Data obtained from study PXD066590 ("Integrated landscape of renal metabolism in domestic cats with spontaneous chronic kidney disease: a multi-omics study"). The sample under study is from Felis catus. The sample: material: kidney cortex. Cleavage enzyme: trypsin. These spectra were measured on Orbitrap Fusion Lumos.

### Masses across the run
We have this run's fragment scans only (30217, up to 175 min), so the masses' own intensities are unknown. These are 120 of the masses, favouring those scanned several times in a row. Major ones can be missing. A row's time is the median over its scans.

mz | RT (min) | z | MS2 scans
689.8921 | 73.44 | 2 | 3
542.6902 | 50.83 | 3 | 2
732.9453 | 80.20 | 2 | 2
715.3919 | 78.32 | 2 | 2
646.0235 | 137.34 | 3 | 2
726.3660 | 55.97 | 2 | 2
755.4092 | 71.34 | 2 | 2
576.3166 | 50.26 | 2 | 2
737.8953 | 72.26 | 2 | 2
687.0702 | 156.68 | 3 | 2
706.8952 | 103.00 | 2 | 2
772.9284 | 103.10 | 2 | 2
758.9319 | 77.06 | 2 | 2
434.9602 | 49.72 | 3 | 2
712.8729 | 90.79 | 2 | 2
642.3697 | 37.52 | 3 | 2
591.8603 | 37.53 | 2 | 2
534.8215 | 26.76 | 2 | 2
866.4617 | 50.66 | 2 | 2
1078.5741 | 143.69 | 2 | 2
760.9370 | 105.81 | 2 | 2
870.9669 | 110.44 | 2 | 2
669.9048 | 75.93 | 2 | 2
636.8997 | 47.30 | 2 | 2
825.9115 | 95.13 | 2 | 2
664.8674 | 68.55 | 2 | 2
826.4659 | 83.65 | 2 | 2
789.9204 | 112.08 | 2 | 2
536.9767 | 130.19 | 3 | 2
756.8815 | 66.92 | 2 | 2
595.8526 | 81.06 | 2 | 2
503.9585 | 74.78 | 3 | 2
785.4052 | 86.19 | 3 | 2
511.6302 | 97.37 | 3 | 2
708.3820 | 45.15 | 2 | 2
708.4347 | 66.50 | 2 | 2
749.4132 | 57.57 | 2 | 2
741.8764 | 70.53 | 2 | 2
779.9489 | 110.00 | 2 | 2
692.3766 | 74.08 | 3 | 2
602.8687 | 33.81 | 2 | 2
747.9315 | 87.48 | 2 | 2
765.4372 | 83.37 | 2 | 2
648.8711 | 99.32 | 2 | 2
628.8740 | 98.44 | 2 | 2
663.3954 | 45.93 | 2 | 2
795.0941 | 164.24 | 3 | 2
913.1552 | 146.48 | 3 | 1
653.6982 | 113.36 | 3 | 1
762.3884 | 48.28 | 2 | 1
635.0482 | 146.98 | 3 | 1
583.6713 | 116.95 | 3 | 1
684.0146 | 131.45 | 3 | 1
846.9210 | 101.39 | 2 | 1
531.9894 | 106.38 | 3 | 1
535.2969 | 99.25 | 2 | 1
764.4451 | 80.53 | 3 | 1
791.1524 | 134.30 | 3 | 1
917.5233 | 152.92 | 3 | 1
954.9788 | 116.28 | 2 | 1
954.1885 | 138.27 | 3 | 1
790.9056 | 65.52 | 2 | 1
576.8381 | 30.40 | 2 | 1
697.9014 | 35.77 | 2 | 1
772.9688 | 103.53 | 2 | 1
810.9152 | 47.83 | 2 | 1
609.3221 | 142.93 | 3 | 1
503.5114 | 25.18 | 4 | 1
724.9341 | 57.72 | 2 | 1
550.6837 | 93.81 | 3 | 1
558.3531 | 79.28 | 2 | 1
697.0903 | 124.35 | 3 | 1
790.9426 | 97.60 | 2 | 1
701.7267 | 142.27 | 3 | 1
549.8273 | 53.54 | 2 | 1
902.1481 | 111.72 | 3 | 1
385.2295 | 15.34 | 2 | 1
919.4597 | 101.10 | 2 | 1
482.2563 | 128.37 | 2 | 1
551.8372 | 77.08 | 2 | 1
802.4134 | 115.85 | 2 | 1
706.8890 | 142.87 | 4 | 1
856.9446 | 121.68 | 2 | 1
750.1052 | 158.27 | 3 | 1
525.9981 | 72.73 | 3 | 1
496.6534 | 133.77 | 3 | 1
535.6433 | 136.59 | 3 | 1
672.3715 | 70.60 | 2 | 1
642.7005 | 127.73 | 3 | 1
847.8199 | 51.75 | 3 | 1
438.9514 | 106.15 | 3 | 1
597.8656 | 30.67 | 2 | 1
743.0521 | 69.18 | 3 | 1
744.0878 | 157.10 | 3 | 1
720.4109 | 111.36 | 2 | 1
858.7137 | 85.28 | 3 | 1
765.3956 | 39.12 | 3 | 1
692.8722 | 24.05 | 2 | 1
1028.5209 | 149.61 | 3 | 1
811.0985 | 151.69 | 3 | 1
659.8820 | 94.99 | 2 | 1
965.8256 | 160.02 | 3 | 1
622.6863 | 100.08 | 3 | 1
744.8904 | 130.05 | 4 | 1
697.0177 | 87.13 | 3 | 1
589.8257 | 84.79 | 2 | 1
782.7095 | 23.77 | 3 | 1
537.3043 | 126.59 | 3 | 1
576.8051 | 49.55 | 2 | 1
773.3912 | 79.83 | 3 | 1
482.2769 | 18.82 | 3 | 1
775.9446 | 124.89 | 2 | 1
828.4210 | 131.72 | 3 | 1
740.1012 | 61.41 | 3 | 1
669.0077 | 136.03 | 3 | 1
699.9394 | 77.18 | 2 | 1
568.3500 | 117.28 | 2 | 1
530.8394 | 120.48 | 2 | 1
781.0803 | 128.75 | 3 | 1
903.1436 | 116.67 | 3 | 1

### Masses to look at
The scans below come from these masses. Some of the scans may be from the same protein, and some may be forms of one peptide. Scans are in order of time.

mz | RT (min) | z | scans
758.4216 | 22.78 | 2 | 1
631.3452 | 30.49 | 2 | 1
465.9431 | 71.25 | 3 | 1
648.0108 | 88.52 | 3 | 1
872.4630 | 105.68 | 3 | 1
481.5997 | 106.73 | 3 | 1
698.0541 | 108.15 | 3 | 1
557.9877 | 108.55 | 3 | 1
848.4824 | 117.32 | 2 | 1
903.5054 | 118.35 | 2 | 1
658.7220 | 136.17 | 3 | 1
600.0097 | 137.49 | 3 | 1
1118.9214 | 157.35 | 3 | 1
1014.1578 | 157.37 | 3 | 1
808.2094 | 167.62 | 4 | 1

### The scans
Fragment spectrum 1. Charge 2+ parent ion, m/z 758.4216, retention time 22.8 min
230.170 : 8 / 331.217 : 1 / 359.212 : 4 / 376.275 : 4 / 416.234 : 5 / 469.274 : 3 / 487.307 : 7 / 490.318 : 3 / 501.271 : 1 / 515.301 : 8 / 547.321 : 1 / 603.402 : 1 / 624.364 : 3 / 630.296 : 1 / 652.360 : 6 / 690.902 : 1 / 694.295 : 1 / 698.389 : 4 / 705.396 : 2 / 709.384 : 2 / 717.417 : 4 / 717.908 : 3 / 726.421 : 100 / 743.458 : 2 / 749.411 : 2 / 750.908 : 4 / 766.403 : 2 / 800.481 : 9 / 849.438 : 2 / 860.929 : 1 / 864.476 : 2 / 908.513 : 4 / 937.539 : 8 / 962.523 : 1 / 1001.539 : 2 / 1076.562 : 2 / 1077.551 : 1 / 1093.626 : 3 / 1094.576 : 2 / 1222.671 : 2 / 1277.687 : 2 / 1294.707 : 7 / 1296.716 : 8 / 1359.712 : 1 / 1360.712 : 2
Candidate peptides:
#1 [TMT6plex]-EGVHGGM[Oxidation]INK[TMT6plex] - 0.99
Protein: Profilin (PFN1, A0ABI7ZTY4)
Fragment ions: cleaved tag (230.170); a1 (331.217); b1 (359.212); y1 (376.275); b2 (416.234); y7-CH4SO 2+ (469.274); a3 (487.307); y2 (490.318); y7 2+ (501.271); b3 (515.301); y3 (603.402); a4 (624.364); b4 (652.360); b5 (709.384); precursor-CH4SO 2+ (726.421); y5-CH4SO (743.458); precursor-H2O 2+ (749.411); b6 (766.403); y6-CH4SO (800.481); b7-CH4SO (849.438); y6 (864.476); y7-CH4SO (937.539); b8-CH4SO (962.523); y7 (1001.539); b9-CH4SO (1076.562); y9-CH4SO (1093.626)

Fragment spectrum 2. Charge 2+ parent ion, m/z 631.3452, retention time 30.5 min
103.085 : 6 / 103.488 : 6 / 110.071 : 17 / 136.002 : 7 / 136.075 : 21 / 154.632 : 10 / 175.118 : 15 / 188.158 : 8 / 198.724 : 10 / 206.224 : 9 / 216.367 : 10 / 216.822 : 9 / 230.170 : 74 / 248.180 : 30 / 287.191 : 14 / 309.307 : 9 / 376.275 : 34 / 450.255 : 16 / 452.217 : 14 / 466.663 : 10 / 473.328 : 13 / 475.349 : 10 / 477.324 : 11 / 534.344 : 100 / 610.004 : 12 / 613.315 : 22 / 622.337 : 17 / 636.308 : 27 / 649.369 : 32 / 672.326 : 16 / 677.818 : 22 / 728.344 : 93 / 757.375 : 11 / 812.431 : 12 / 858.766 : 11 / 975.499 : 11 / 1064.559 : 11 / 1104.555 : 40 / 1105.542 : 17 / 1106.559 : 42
Candidate peptides:
#1 [TMT6plex]-GYYN[Deamidated]GTK[TMT6plex] - 0.99
Protein: Peptidyl-prolyl cis-trans isomerase (PPIL1, A0ABI7Z254)
Fragment ions: Y immonium (136.075); cleaved tag (230.170); b1 (287.191); y1 (376.275); b2 (450.255); y2 (477.324); y3 (534.344); b3 (613.315); precursor-H2O 2+ (622.337); y4 (649.369); b4 (728.344); y5 (812.431); y6 (975.499)

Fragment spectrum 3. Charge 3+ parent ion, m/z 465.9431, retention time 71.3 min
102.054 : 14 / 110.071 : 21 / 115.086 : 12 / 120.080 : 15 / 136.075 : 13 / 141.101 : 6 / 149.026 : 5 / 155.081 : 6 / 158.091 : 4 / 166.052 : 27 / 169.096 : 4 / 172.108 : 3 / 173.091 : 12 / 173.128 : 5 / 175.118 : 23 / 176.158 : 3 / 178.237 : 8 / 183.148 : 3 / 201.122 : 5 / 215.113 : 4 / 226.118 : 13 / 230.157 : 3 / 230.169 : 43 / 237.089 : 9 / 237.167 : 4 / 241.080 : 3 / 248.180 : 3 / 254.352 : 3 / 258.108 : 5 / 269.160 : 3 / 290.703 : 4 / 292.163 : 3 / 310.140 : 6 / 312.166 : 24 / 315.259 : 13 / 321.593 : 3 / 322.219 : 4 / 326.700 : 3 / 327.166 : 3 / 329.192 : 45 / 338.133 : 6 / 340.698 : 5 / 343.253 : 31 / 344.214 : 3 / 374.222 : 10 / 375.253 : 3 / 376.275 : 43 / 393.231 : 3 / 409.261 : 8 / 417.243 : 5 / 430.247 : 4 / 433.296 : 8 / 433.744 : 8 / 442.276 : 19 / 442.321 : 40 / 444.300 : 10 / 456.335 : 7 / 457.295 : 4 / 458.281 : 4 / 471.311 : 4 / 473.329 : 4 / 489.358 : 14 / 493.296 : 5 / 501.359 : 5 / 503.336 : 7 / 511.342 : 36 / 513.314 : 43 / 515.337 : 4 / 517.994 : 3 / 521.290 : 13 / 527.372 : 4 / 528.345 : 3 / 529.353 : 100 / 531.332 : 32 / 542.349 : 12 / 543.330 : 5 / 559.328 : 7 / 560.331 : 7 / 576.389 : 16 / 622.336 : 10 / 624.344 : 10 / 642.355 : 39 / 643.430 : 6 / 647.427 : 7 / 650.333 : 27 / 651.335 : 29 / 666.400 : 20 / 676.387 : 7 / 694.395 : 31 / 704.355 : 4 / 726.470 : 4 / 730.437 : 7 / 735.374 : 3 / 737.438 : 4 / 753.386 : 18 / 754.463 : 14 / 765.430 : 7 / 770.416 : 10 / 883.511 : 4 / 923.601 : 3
Candidate peptides:
#1 [TMT6plex]-IVSPQEALPGR - 0.99
Protein: peptide-methionine (S)-S-oxide reductase (MSRA, A0ABI7ZFZ3)
Fragment ions: E immonium (102.054); PG internal (155.081); y1-NH3 (158.091); y1 (175.118); y2-NH3 (215.113); PQ internal (226.118); cleaved tag (230.169); QE internal (258.108); y3-NH3 (312.166); a1 (315.259); y3 (329.192); b1 (343.253); y4 (442.276); b2 (442.321); a3 (501.359); b3-H2O (511.342); y5 (513.314); b3 (529.353); y6-H2O (624.344); y6 (642.355); a5 (726.470); b5-NH3 (737.438); y7-NH3 (753.386); b5 (754.463); y7 (770.416); b6 (883.511)

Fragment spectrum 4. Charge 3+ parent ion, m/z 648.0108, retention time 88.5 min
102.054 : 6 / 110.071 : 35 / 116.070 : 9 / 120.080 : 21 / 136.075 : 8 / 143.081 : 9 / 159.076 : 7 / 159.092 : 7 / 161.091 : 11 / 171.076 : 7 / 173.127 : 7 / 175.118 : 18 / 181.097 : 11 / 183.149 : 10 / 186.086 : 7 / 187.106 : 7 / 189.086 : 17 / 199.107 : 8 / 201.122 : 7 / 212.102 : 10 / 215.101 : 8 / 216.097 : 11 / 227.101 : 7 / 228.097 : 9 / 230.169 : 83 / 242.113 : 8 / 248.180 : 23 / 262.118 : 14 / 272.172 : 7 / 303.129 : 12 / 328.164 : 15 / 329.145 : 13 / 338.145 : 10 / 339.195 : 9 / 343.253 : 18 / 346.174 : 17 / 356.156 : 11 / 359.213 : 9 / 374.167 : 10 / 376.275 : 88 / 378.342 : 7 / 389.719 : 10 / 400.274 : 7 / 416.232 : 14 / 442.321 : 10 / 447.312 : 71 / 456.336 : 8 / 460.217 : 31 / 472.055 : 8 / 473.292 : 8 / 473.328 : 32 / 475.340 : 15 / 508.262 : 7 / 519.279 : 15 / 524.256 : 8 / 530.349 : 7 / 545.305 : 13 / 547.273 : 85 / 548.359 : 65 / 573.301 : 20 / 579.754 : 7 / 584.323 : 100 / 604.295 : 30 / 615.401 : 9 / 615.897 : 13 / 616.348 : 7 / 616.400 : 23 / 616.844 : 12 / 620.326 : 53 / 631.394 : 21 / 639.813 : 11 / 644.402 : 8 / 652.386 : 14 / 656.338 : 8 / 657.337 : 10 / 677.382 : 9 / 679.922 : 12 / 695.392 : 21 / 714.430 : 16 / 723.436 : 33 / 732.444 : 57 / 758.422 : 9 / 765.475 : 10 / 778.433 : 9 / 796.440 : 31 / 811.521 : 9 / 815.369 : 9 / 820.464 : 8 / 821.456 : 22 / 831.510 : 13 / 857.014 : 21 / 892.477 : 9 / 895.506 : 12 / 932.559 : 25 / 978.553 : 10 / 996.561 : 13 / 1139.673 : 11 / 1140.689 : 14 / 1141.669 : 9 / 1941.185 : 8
Candidate peptides:
#1 STGGAPTFNITVTM[Oxidation]TAK[TMT6plex] - 0.99
Protein: Profilin (PFN1, A0ABI7ZTY4)
Fragment ions: F immonium (120.080); a2 (161.091); b2-H2O (171.076); GGA internal (186.086); b2 (189.086); TGG internal (216.097); b3-H2O (228.097); cleaved tag (230.169); b4 (303.129); y4-H2O 2+ (339.195); a5 (346.174); b5-H2O (356.156); b5 (374.167); y1 (376.275); y5-H2O 2+ (389.719); y2 (447.312); PTFN internal (460.217); y3-H2O (530.349); y3 (548.359); PTFNI internal (573.301); y4-CH4SO (631.394); y4-H2O (677.382); y4 (695.392); y5-CH4SO (732.444); y5-H2O (778.433); y5 (796.440); b9-H2O (815.369); y6-CH4SO (831.510); y6 (895.506); y7-CH4SO (932.559); y7-H2O (978.553); y7 (996.561)

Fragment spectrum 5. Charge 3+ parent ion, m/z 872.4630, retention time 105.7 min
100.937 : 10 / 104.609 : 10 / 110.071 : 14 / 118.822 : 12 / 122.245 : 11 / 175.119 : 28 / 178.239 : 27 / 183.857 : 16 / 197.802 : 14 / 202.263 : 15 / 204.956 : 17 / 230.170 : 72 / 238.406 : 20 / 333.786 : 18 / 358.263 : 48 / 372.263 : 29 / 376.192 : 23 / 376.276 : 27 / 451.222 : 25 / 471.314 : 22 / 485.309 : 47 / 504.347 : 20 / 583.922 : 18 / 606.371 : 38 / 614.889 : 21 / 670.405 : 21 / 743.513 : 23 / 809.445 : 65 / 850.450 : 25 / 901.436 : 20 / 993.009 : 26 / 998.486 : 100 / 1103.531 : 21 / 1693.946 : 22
Candidate peptides:
#1 [TMT6plex]-K[TMT6plex]GVPELEQYDPPELADGSGR - 0.90
Protein: N-terminal kinase-like protein (SCYL1, A0ABI8AK62)
Fragment ions: y1 (175.119); cleaved tag (230.170); b3 2+ (372.263); y4 (376.192); y9 2+ (451.222); b5 2+ (485.309); b7 2+ (606.371); b8 2+ (670.405); b3 (743.513); b10 2+ (809.445); y9 (901.436); y10 (998.486)

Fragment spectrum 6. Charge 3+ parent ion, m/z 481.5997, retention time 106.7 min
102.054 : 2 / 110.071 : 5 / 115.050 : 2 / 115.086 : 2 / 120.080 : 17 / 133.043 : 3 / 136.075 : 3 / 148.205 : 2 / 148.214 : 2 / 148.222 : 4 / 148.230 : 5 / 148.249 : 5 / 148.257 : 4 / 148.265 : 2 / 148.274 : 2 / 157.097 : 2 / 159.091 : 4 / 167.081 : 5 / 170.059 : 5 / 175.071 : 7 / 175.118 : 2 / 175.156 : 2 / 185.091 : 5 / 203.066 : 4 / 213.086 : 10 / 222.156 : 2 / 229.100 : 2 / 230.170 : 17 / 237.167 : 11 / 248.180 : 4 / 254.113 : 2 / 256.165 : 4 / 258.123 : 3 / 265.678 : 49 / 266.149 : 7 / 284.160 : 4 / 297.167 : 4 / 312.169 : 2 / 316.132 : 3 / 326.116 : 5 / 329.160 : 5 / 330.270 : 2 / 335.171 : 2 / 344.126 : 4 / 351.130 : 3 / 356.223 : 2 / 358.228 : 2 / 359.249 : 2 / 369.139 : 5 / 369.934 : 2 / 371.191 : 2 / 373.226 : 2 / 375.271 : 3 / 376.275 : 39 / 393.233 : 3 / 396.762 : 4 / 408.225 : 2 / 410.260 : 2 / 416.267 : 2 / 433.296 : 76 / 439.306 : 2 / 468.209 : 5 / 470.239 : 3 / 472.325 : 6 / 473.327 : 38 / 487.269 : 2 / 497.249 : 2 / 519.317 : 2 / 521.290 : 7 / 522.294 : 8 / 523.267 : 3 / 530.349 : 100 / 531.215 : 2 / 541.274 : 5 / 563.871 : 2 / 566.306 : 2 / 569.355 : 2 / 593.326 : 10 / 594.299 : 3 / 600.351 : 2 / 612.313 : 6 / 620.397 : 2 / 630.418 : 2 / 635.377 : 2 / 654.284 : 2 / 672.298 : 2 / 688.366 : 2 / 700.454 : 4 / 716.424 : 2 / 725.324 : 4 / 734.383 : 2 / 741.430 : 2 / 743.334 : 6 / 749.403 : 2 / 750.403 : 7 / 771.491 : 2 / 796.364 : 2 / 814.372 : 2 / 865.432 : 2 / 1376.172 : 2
Candidate peptides:
#1 DSPSVWAAVPGK[TMT6plex] - 0.99
Protein: Profilin (PFN1, A0ABI7ZTY4)
Fragment ions: SP-CO internal (157.097); W immonium (159.091); SP-H2O internal (167.081); a2 (175.071); SP internal (185.091); b2 (203.066); cleaved tag (230.170); WA internal (258.123); y3 2+ (265.678); PSV-H2O internal (266.149); PSV internal (284.160); WAA internal (329.160); y1-NH3 (359.249); b4-H2O (369.139); SPSV internal (371.191); y1 (376.275); y2-NH3 (416.267); y2 (433.296); b5-H2O (468.209); PSVW internal (470.239); y3 (530.349); PSVWA internal (541.274); PSVWAA internal (612.313); b6-H2O (654.284); b6 (672.298); y5 (700.454); b7-H2O (725.324); b7 (743.334); y6 (771.491); b8-H2O (796.364); b8 (814.372)

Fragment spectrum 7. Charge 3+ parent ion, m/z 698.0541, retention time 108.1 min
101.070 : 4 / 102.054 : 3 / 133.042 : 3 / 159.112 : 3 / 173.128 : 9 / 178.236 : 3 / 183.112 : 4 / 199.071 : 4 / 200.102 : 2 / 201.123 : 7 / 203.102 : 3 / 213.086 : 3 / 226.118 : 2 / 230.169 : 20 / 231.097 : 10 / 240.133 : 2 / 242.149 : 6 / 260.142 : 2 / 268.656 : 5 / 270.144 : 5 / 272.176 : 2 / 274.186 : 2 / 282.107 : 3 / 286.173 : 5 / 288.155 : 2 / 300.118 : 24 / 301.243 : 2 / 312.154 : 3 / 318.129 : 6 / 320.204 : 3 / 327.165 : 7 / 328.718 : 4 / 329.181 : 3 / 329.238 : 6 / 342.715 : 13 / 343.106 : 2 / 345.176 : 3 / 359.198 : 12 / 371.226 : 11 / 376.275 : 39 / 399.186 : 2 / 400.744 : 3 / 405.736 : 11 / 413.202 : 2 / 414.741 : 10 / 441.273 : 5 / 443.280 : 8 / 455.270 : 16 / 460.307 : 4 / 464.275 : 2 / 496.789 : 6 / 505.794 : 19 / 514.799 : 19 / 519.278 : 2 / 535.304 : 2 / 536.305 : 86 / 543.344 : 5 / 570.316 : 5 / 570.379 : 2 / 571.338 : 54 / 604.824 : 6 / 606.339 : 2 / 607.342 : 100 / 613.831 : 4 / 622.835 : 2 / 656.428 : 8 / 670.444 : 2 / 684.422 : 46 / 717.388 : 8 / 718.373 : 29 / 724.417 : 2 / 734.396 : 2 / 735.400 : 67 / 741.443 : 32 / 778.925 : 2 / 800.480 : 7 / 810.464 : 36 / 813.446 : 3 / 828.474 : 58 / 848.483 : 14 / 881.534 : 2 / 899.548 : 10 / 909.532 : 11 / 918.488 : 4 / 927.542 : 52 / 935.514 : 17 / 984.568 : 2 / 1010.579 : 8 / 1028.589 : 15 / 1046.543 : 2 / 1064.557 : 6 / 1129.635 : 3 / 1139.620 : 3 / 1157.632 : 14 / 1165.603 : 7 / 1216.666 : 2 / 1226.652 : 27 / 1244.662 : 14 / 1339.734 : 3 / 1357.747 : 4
Candidate peptides:
#1 [TMT6plex]-VNQIGSVTESLQAC[Carbamidomethyl]K[TMT6plex] - 0.70
#2 [TMT6plex]-VNQIGSVTESIQAC[Carbamidomethyl]K[TMT6plex] - 0.30
Mass alone cannot separate the I and L versions.
Protein: phosphopyruvate hydratase (ENO1, A0ABI8AHC4)
Fragment ions for the first candidate: Q immonium (101.070); E immonium (102.054); C(cam) immonium (133.042); VT-CO internal (173.128); VT-H2O internal (183.112); QA internal (200.102); VT internal (201.123); TE-CO internal (203.102); TE-H2O internal (213.086); cleaved tag (230.169); TE internal (231.097); QI internal (242.149); y2-NH3 2+ (260.142); y2 2+ (268.656); SVT-H2O internal (270.144); SVT internal (288.155); TES-H2O internal (300.118); a1 (301.243); TES internal (318.129); SLQ internal (329.181); b1 (329.238); GSVT internal (345.176); y1 (376.275); b2 (443.280); y2-NH3 (519.278); y2 (536.305); a3 (543.344); b3 (571.338); y3 (607.342); a4 (656.428); b4 (684.422); y4-H2O (717.388); y4-NH3 (718.373); b5-NH3 (724.417); y4 (735.400); b5 (741.443); a6 (800.480); b6-H2O (810.464); b6 (828.474); y5 (848.483); a7 (899.548); b7-H2O (909.532); y6-NH3 (918.488); b7 (927.542); y6 (935.514); b8-H2O (1010.579); b8 (1028.589); y7-H2O (1046.543); y7 (1064.557); a9 (1129.635); b9-H2O (1139.620); b9 (1157.632); y8 (1165.603); a10 (1216.666); b10-H2O (1226.652); b10 (1244.662); b11-H2O (1339.734); b11 (1357.747)

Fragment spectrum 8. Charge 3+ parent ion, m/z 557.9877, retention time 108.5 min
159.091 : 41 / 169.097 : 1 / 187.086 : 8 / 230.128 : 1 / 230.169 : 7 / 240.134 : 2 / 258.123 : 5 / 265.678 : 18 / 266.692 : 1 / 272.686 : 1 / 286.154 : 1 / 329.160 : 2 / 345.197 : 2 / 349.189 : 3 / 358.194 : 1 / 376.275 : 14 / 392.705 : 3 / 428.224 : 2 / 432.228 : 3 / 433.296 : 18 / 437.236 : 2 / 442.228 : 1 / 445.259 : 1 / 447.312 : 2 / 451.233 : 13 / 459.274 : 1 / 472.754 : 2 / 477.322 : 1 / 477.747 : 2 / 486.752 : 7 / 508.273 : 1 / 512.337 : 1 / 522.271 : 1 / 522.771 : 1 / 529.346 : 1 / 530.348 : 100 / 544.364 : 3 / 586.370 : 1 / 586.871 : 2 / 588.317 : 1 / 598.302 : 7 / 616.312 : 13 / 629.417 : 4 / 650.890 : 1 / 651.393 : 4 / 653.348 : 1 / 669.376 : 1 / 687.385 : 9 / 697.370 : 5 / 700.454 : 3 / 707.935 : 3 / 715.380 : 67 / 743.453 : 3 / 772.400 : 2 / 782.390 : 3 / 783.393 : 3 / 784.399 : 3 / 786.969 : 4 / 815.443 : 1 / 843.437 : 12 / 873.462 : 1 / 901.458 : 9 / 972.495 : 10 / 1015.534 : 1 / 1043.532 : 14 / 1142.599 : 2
Compared with scan 6, this peptide measures about 229.16 Da heavier. Recurring here: scan 6's y1, y2, y3, y3 2+ and y5. Shifted by that mass: that scan's b2 to 432.228, b6 to 901.458, b7 to 972.495, b8 to 1043.532.
Candidate peptides:
#1 [TMT6plex]-DSPSVWAAVPGK[TMT6plex] - 0.99
Protein: Profilin (PFN1, A0ABI7ZTY4)
Fragment ions: W immonium (159.091); WA-CO internal (230.128); cleaved tag (230.169); WA internal (258.123); y3 2+ (265.678); VW internal (286.154); WAA internal (329.160); b1 (345.197); y1 (376.275); b2 (432.228); y2 (433.296); y3-H2O (512.337); y3 (530.348); a4 (588.317); b4-H2O (598.302); b4 (616.312); y4 (629.417); a5 (687.385); b5-H2O (697.370); y5 (700.454); b5 (715.380); a6 (873.462); b6 (901.458); b7 (972.495); a8 (1015.534); b8 (1043.532); b9 (1142.599)

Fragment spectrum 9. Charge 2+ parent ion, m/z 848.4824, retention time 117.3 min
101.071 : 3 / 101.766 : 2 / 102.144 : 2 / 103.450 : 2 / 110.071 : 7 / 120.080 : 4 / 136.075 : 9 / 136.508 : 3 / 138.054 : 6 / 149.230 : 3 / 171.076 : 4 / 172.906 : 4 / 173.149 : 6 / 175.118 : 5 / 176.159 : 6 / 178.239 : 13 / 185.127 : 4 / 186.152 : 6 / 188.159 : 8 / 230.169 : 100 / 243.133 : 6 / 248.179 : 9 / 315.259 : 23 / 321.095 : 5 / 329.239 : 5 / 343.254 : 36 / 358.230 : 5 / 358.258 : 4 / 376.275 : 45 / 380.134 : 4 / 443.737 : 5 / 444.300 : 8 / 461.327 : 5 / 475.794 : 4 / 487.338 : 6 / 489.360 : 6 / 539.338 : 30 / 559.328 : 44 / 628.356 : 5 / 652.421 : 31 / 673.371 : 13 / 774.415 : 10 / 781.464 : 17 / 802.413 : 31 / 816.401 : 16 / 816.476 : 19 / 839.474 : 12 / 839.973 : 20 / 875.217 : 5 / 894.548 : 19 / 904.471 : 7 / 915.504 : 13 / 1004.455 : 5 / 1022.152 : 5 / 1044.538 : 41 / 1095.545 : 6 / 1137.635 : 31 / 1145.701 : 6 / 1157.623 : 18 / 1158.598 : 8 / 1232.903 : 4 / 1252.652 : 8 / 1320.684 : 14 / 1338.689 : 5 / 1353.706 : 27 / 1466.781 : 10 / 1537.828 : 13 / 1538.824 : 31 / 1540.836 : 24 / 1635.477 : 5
Candidate peptides:
#1 [TMT6plex]-ITDNELELYK[TMT6plex] - 0.99
Protein: Solute carrier family 12 member 2 (SLC12A2, A0ABI7YV03)
Fragment ions: Y immonium (136.075); cleaved tag (230.169); EL internal (243.133); a1 (315.259); b1 (343.254); y1 (376.275); b2 (444.300); y2 (539.338); b3 (559.328); y3 (652.421); b4 (673.371); a5 (774.415); y4 (781.464); b5 (802.413); precursor-H2O 2+ (839.474); precursor-NH3 2+ (839.973); y5 (894.548); b6 (915.504); b7 (1044.538); y7 (1137.635); b8 (1157.623); y8 (1252.652); b9 (1320.684); y9 (1353.706)

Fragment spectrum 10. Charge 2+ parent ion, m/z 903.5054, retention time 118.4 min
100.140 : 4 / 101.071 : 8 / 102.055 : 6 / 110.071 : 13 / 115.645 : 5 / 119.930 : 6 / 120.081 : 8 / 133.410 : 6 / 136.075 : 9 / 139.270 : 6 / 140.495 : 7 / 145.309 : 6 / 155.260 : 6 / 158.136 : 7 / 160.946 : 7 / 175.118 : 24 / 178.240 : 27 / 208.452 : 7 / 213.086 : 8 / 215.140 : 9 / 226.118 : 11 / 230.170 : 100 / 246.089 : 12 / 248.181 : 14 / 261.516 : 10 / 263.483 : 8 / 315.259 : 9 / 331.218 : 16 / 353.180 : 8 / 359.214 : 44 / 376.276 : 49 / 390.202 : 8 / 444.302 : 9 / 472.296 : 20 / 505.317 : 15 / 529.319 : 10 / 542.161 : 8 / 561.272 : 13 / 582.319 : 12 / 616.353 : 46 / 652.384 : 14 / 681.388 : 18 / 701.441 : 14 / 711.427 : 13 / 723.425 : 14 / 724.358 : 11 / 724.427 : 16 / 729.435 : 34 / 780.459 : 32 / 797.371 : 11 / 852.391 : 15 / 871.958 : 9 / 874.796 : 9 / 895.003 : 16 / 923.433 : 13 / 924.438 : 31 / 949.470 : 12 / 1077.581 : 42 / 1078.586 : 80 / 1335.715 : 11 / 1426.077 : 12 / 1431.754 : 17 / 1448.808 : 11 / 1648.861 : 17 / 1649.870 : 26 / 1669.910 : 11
Candidate peptides:
#1 [TMT6plex]-ELGSLPQEAFEK[TMT6plex] - 0.99
Protein: Structural maintenance of chromosomes protein (SMC3, A0ABI7W0R9)
Fragment ions: Q immonium (101.071); E immonium (102.055); F immonium (120.081); cleaved tag (230.170); a1 (331.218); b1 (359.214); y1 (376.276); a2 (444.302); b2 (472.296); y2 (505.317); b3 (529.319); b4 (616.353); y3 (652.384); a5 (701.441); b5-H2O (711.427); y4 (723.425); b5 (729.435); precursor-NH3 2+ (895.003); y7 (1077.581)

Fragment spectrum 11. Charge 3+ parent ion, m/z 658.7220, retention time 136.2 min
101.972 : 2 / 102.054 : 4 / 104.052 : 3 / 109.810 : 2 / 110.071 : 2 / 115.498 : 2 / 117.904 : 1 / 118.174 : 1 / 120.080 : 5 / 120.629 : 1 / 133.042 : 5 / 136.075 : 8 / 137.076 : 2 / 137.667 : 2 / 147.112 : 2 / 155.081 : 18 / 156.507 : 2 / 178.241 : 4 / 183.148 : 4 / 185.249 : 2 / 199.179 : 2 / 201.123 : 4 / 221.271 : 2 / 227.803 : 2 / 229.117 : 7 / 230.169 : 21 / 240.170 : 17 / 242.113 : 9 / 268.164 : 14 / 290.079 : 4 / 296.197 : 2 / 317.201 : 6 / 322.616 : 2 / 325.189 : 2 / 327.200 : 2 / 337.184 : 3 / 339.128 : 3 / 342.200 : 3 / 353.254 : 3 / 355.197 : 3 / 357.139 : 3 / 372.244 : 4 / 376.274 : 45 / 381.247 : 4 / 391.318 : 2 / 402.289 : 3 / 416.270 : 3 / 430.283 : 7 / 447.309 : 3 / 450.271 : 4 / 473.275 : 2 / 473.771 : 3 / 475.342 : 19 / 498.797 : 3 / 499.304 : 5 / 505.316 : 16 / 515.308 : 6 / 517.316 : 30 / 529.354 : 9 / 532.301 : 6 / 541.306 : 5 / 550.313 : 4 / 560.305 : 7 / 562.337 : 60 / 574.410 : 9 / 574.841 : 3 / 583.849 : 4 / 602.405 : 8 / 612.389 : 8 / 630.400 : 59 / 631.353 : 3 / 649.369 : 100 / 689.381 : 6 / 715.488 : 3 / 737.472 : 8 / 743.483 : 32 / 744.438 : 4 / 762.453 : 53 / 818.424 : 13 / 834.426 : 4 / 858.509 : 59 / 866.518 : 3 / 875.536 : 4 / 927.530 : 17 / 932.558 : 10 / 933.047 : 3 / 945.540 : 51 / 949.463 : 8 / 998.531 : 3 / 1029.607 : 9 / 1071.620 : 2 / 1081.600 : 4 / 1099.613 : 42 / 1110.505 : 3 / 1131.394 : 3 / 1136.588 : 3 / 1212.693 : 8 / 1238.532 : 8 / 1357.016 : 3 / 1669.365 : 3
Candidate peptides:
#1 [TMT6plex]-SISIIDSPGILSGEK[TMT6plex] - 0.99
Protein: EH domain containing 4 (EHD4, A0ABI7XMM9)
Fragment ions: E immonium (102.054); PG internal (155.081); IS internal (201.123); ID internal (229.117); cleaved tag (230.169); SPG internal (242.113); PGI internal (268.164); b1 (317.201); y4 2+ (325.189); IID internal (342.200); SPGI internal (355.197); DSPG internal (357.139); y1 (376.274); PGIL internal (381.247); a2 (402.289); b2 (430.283); b3-H2O (499.304); y2 (505.316); y8 2+ (515.308); b3 (517.316); y9-NH3 2+ (550.313); y3 (562.337); a4 (602.405); b4-H2O (612.389); b4 (630.400); y4-H2O (631.353); y4 (649.369); a5 (715.488); b5 (743.483); y5-H2O (744.438); y5 (762.453); b6 (858.509); y6 (875.536); b7-H2O (927.530); y7 (932.558); b7 (945.540); y8 (1029.607); a9 (1071.620); b9-H2O (1081.600); b9 (1099.613); b10 (1212.693)

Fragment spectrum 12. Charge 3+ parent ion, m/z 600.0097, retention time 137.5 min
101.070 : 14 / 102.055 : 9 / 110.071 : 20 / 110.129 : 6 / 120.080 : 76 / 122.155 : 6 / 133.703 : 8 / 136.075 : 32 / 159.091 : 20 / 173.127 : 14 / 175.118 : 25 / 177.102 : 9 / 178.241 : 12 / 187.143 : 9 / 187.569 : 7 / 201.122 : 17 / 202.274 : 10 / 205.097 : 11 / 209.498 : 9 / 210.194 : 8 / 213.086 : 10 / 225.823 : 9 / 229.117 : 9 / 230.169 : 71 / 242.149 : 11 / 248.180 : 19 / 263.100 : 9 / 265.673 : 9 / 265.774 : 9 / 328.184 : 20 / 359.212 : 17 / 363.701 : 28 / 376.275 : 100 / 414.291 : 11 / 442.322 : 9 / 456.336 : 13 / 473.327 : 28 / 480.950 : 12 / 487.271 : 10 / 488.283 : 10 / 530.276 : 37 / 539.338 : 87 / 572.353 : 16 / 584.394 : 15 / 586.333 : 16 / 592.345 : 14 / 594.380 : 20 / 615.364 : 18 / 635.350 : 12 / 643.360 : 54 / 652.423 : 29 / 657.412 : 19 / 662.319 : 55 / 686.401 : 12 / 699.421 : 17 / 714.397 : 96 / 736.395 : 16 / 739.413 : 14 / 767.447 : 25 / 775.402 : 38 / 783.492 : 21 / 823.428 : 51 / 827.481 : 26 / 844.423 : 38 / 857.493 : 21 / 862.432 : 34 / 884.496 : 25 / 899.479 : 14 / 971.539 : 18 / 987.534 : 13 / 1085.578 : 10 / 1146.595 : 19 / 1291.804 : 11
Candidate peptides:
#1 [TMT6plex]-GENLAIGFDIYK[TMT6plex] - 0.99
Protein: Calpain 5 (CAPN5, A0ABI7YAF7)
Fragment ions: E immonium (102.055); F immonium (120.080); Y immonium (136.075); cleaved tag (230.169); AIG internal (242.149); y1 (376.275); b3 (530.276); y2 (539.338); a4 (615.364); b4 (643.360); y3 (652.423); a5 (686.401); b5 (714.397); y4 (767.447); b6 (827.481); b7 (884.496); y6 (971.539); b9 (1146.595)

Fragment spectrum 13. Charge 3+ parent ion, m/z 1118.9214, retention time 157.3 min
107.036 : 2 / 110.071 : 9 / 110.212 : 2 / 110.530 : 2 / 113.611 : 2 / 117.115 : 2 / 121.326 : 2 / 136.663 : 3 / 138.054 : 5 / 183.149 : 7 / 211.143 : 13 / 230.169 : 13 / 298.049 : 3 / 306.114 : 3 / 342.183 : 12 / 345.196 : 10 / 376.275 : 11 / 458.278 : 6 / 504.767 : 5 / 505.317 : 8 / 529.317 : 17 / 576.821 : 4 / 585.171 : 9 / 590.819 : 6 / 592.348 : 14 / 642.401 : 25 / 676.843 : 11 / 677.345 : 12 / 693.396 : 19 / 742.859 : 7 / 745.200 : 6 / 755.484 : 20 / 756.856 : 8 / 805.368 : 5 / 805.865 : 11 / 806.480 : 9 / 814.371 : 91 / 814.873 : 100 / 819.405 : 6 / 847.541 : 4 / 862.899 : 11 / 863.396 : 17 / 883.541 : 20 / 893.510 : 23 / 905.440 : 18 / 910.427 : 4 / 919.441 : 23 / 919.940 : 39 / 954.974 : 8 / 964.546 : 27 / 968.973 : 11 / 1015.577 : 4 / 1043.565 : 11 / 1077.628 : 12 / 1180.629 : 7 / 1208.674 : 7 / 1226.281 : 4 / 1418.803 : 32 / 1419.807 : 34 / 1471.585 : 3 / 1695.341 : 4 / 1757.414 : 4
Candidate peptides:
#1 [TMT6plex]-DIAILQC[Carbamidomethyl]HGDC[Carbamidomethyl]DPLVPLMIASLTSEK[TMT6plex] - 0.99
Protein: Acyl-protein thioesterase 1 (PCBP3, A0ABI7Y4P1)
Fragment ions: H immonium (110.071); PL-CO internal (183.149); PL internal (211.143); cleaved tag (230.169); PLM internal (342.183); b1 (345.196); y1 (376.275); b2 (458.278); y2 (505.317); b3 (529.317); b8 2+ (590.819); y3 (592.348); b4 (642.401); b10 2+ (676.843); b10 2+ isotope (677.345); y4 (693.396); b5 (755.484); b11 2+ (756.856); b12-H2O 2+ (805.368); b12-NH3 2+ (805.865); y5 (806.480); b12 2+ (814.371); b12 2+ isotope (814.873); b13 2+ (862.899); b13 2+ isotope (863.396); b6 (883.541); y6 (893.510); b14-H2O 2+ (910.427); b14 2+ (919.441); b14 2+ isotope (919.940); y7 (964.546); b15 2+ (968.973); a7 (1015.577); b7 (1043.565); y8 (1077.628); b8 (1180.629); y9 (1208.674); y11 (1418.803); y11 isotope (1419.807)

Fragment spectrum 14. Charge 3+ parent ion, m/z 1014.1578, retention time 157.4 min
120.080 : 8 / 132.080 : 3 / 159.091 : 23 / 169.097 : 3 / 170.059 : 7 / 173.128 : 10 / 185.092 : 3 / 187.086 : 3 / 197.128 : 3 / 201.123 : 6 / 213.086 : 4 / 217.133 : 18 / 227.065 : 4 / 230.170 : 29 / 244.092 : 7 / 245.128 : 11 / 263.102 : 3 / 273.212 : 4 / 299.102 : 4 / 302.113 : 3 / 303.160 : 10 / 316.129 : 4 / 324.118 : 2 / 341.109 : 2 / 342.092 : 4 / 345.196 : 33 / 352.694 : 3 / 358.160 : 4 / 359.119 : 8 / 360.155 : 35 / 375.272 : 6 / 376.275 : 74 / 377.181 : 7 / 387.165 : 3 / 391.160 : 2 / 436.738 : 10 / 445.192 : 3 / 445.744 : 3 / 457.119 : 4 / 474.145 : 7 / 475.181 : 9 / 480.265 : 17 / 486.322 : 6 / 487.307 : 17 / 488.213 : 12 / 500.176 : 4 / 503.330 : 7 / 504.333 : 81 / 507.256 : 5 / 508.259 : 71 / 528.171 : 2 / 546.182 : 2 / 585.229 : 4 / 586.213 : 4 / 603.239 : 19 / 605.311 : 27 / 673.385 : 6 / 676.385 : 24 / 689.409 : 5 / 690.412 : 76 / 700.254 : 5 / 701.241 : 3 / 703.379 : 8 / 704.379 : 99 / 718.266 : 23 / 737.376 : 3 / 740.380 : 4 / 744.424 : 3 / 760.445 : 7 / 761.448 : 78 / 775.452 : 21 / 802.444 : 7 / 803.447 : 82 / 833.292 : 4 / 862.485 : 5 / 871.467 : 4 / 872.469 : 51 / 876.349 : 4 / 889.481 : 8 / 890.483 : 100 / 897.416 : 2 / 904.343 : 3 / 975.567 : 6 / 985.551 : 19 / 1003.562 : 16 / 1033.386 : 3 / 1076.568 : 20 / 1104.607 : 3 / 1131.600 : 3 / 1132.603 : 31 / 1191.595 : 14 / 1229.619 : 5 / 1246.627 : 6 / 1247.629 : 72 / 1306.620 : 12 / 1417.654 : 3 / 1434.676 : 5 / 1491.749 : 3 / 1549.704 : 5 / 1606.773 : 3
Candidate peptides:
#1 [TMT6plex]-DYPVVSIEDPFDQDDWEAWQK[TMT6plex] - 0.99
Protein: phosphopyruvate hydratase (ENO1, A0ABI8AHC4)
Fragment ions: F immonium (120.080); W immonium (159.091); SI-CO internal (173.128); DP-CO internal (185.092); PV internal (197.128); SI internal (201.123); DP internal (213.086); PF-CO internal (217.133); cleaved tag (230.170); DQ internal (244.092); PF internal (245.128); FD internal (263.102); DW internal (302.113); WE internal (316.129); b1 (345.196); IED internal (358.160); DQD internal (359.119); DPF internal (360.155); y1 (376.275); WEA internal (387.165); FDQ internal (391.160); y5-H2O 2+ (436.738); SIED internal (445.192); y5 2+ (445.744); DQDD internal (474.145); DPFD internal (475.181); a2 (480.265); y2-H2O (486.322); y2-NH3 (487.307); PFDQ internal (488.213); y2 (504.333); b2 (508.259); DDWE internal (546.182); PFDQD internal (603.239); b3 (605.311); y3-NH3 (673.385); a4 (676.385); y3 (690.412); b4 (704.379); PFDQDD internal (718.266); y4-NH3 (744.424); y4 (761.448); a5 (775.452); b5 (803.447); a6 (862.485); b6-H2O (872.469); b6 (890.483); y12 2+ (897.416); a7 (975.567); b7-H2O (985.551); b7 (1003.562); y6 (1076.568); a8 (1104.607); b8 (1132.603); y7 (1191.595); b9-H2O (1229.619); b9 (1247.629); y8 (1306.620); y9-NH3 (1417.654); y9 (1434.676); b11 (1491.749); y10 (1549.704); b12 (1606.773)

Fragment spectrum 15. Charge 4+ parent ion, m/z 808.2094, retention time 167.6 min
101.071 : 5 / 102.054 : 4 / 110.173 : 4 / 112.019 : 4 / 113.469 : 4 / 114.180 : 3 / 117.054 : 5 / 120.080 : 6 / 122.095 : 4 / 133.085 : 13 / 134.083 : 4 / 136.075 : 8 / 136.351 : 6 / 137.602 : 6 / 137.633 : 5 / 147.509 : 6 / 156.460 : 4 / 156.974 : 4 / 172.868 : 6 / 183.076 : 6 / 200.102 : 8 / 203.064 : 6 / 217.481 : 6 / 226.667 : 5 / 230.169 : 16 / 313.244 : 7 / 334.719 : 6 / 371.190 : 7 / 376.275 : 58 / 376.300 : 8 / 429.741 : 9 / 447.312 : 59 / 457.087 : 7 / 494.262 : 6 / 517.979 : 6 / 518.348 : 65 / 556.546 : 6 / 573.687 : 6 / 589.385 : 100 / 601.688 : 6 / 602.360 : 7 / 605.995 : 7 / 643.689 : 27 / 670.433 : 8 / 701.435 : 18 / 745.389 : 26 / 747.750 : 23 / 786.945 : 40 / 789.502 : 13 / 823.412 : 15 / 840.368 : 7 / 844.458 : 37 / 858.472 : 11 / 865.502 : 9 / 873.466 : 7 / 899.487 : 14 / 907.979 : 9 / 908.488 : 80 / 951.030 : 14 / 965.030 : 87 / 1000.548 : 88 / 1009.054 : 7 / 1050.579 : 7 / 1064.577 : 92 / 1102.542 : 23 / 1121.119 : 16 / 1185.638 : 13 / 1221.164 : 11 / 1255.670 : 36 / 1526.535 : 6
Candidate peptides:
#1 [TMT6plex]-SLEADLEDLK[TMT6plex]DQIAQLEASLAAAK[TMT6plex] - 0.99
Protein: Lamin B1 (LMNB1, A0ABI7YMP2)
Fragment ions: Q immonium (101.071); E immonium (102.054); AQ internal (200.102); cleaved tag (230.169); QLE internal (371.190); y1 (376.275); y2 (447.312); y3 (518.348); y4 (589.385); b5 (745.389); b10 2+ (786.945); y6 (789.502); b11 2+ (844.458); b6 (858.472); b12-H2O 2+ (899.487); b12 2+ (908.488); b13 2+ (965.030); b14 2+ (1000.548); b15 2+ (1064.577); b8 (1102.542); b16 2+ (1121.119); b17 2+ (1185.638); b18 2+ (1221.164); b19-H2O 2+ (1255.670)

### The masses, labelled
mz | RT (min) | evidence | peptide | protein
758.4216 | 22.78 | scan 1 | [TMT6plex]-EGVHGGM[Oxidation]INK[TMT6plex] | PFN1
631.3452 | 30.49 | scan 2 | [TMT6plex]-GYYN[Deamidated]GTK[TMT6plex] | PPIL1
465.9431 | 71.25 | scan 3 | [TMT6plex]-IVSPQEALPGR | MSRA
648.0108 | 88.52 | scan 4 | STGGAPTFNITVTM[Oxidation]TAK[TMT6plex] | PFN1
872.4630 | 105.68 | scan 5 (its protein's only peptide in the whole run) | [TMT6plex]-K[TMT6plex]GVPELEQYDPPELADGSGR | SCYL1 (rests on one peptide)
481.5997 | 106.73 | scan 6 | DSPSVWAAVPGK[TMT6plex] | PFN1
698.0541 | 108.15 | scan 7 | [TMT6plex]-VNQIGSVTESLQAC[Carbamidomethyl]K[TMT6plex] (I or L uncertain) | ENO1
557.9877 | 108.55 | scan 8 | [TMT6plex]-DSPSVWAAVPGK[TMT6plex] | PFN1
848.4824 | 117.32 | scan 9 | [TMT6plex]-ITDNELELYK[TMT6plex] | SLC12A2
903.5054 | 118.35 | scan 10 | [TMT6plex]-ELGSLPQEAFEK[TMT6plex] | SMC3
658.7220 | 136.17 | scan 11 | [TMT6plex]-SISIIDSPGILSGEK[TMT6plex] | EHD4
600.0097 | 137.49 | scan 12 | [TMT6plex]-GENLAIGFDIYK[TMT6plex] | CAPN5
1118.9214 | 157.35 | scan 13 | [TMT6plex]-DIAILQC[Carbamidomethyl]HGDC[Carbamidomethyl]DPLVPLMIASLTSEK[TMT6plex] | PCBP3
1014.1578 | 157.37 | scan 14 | [TMT6plex]-DYPVVSIEDPFDQDDWEAWQK[TMT6plex] | ENO1
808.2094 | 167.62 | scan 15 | [TMT6plex]-SLEADLEDLK[TMT6plex]DQIAQLEASLAAAK[TMT6plex] | LMNB1

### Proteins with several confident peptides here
- Scans 1, 4, 6 and 8: 3 peptides of Profilin (PFN1, A0ABI7ZTY4). These scans cover residues 68-79, 133-149 and 158-167 of its 181 residues.
- Scans 7 and 14: 2 peptides of phosphopyruvate hydratase (ENO1, A0ABI8AHC4). These scans cover residues 286-306 and 344-358 of its 438 residues.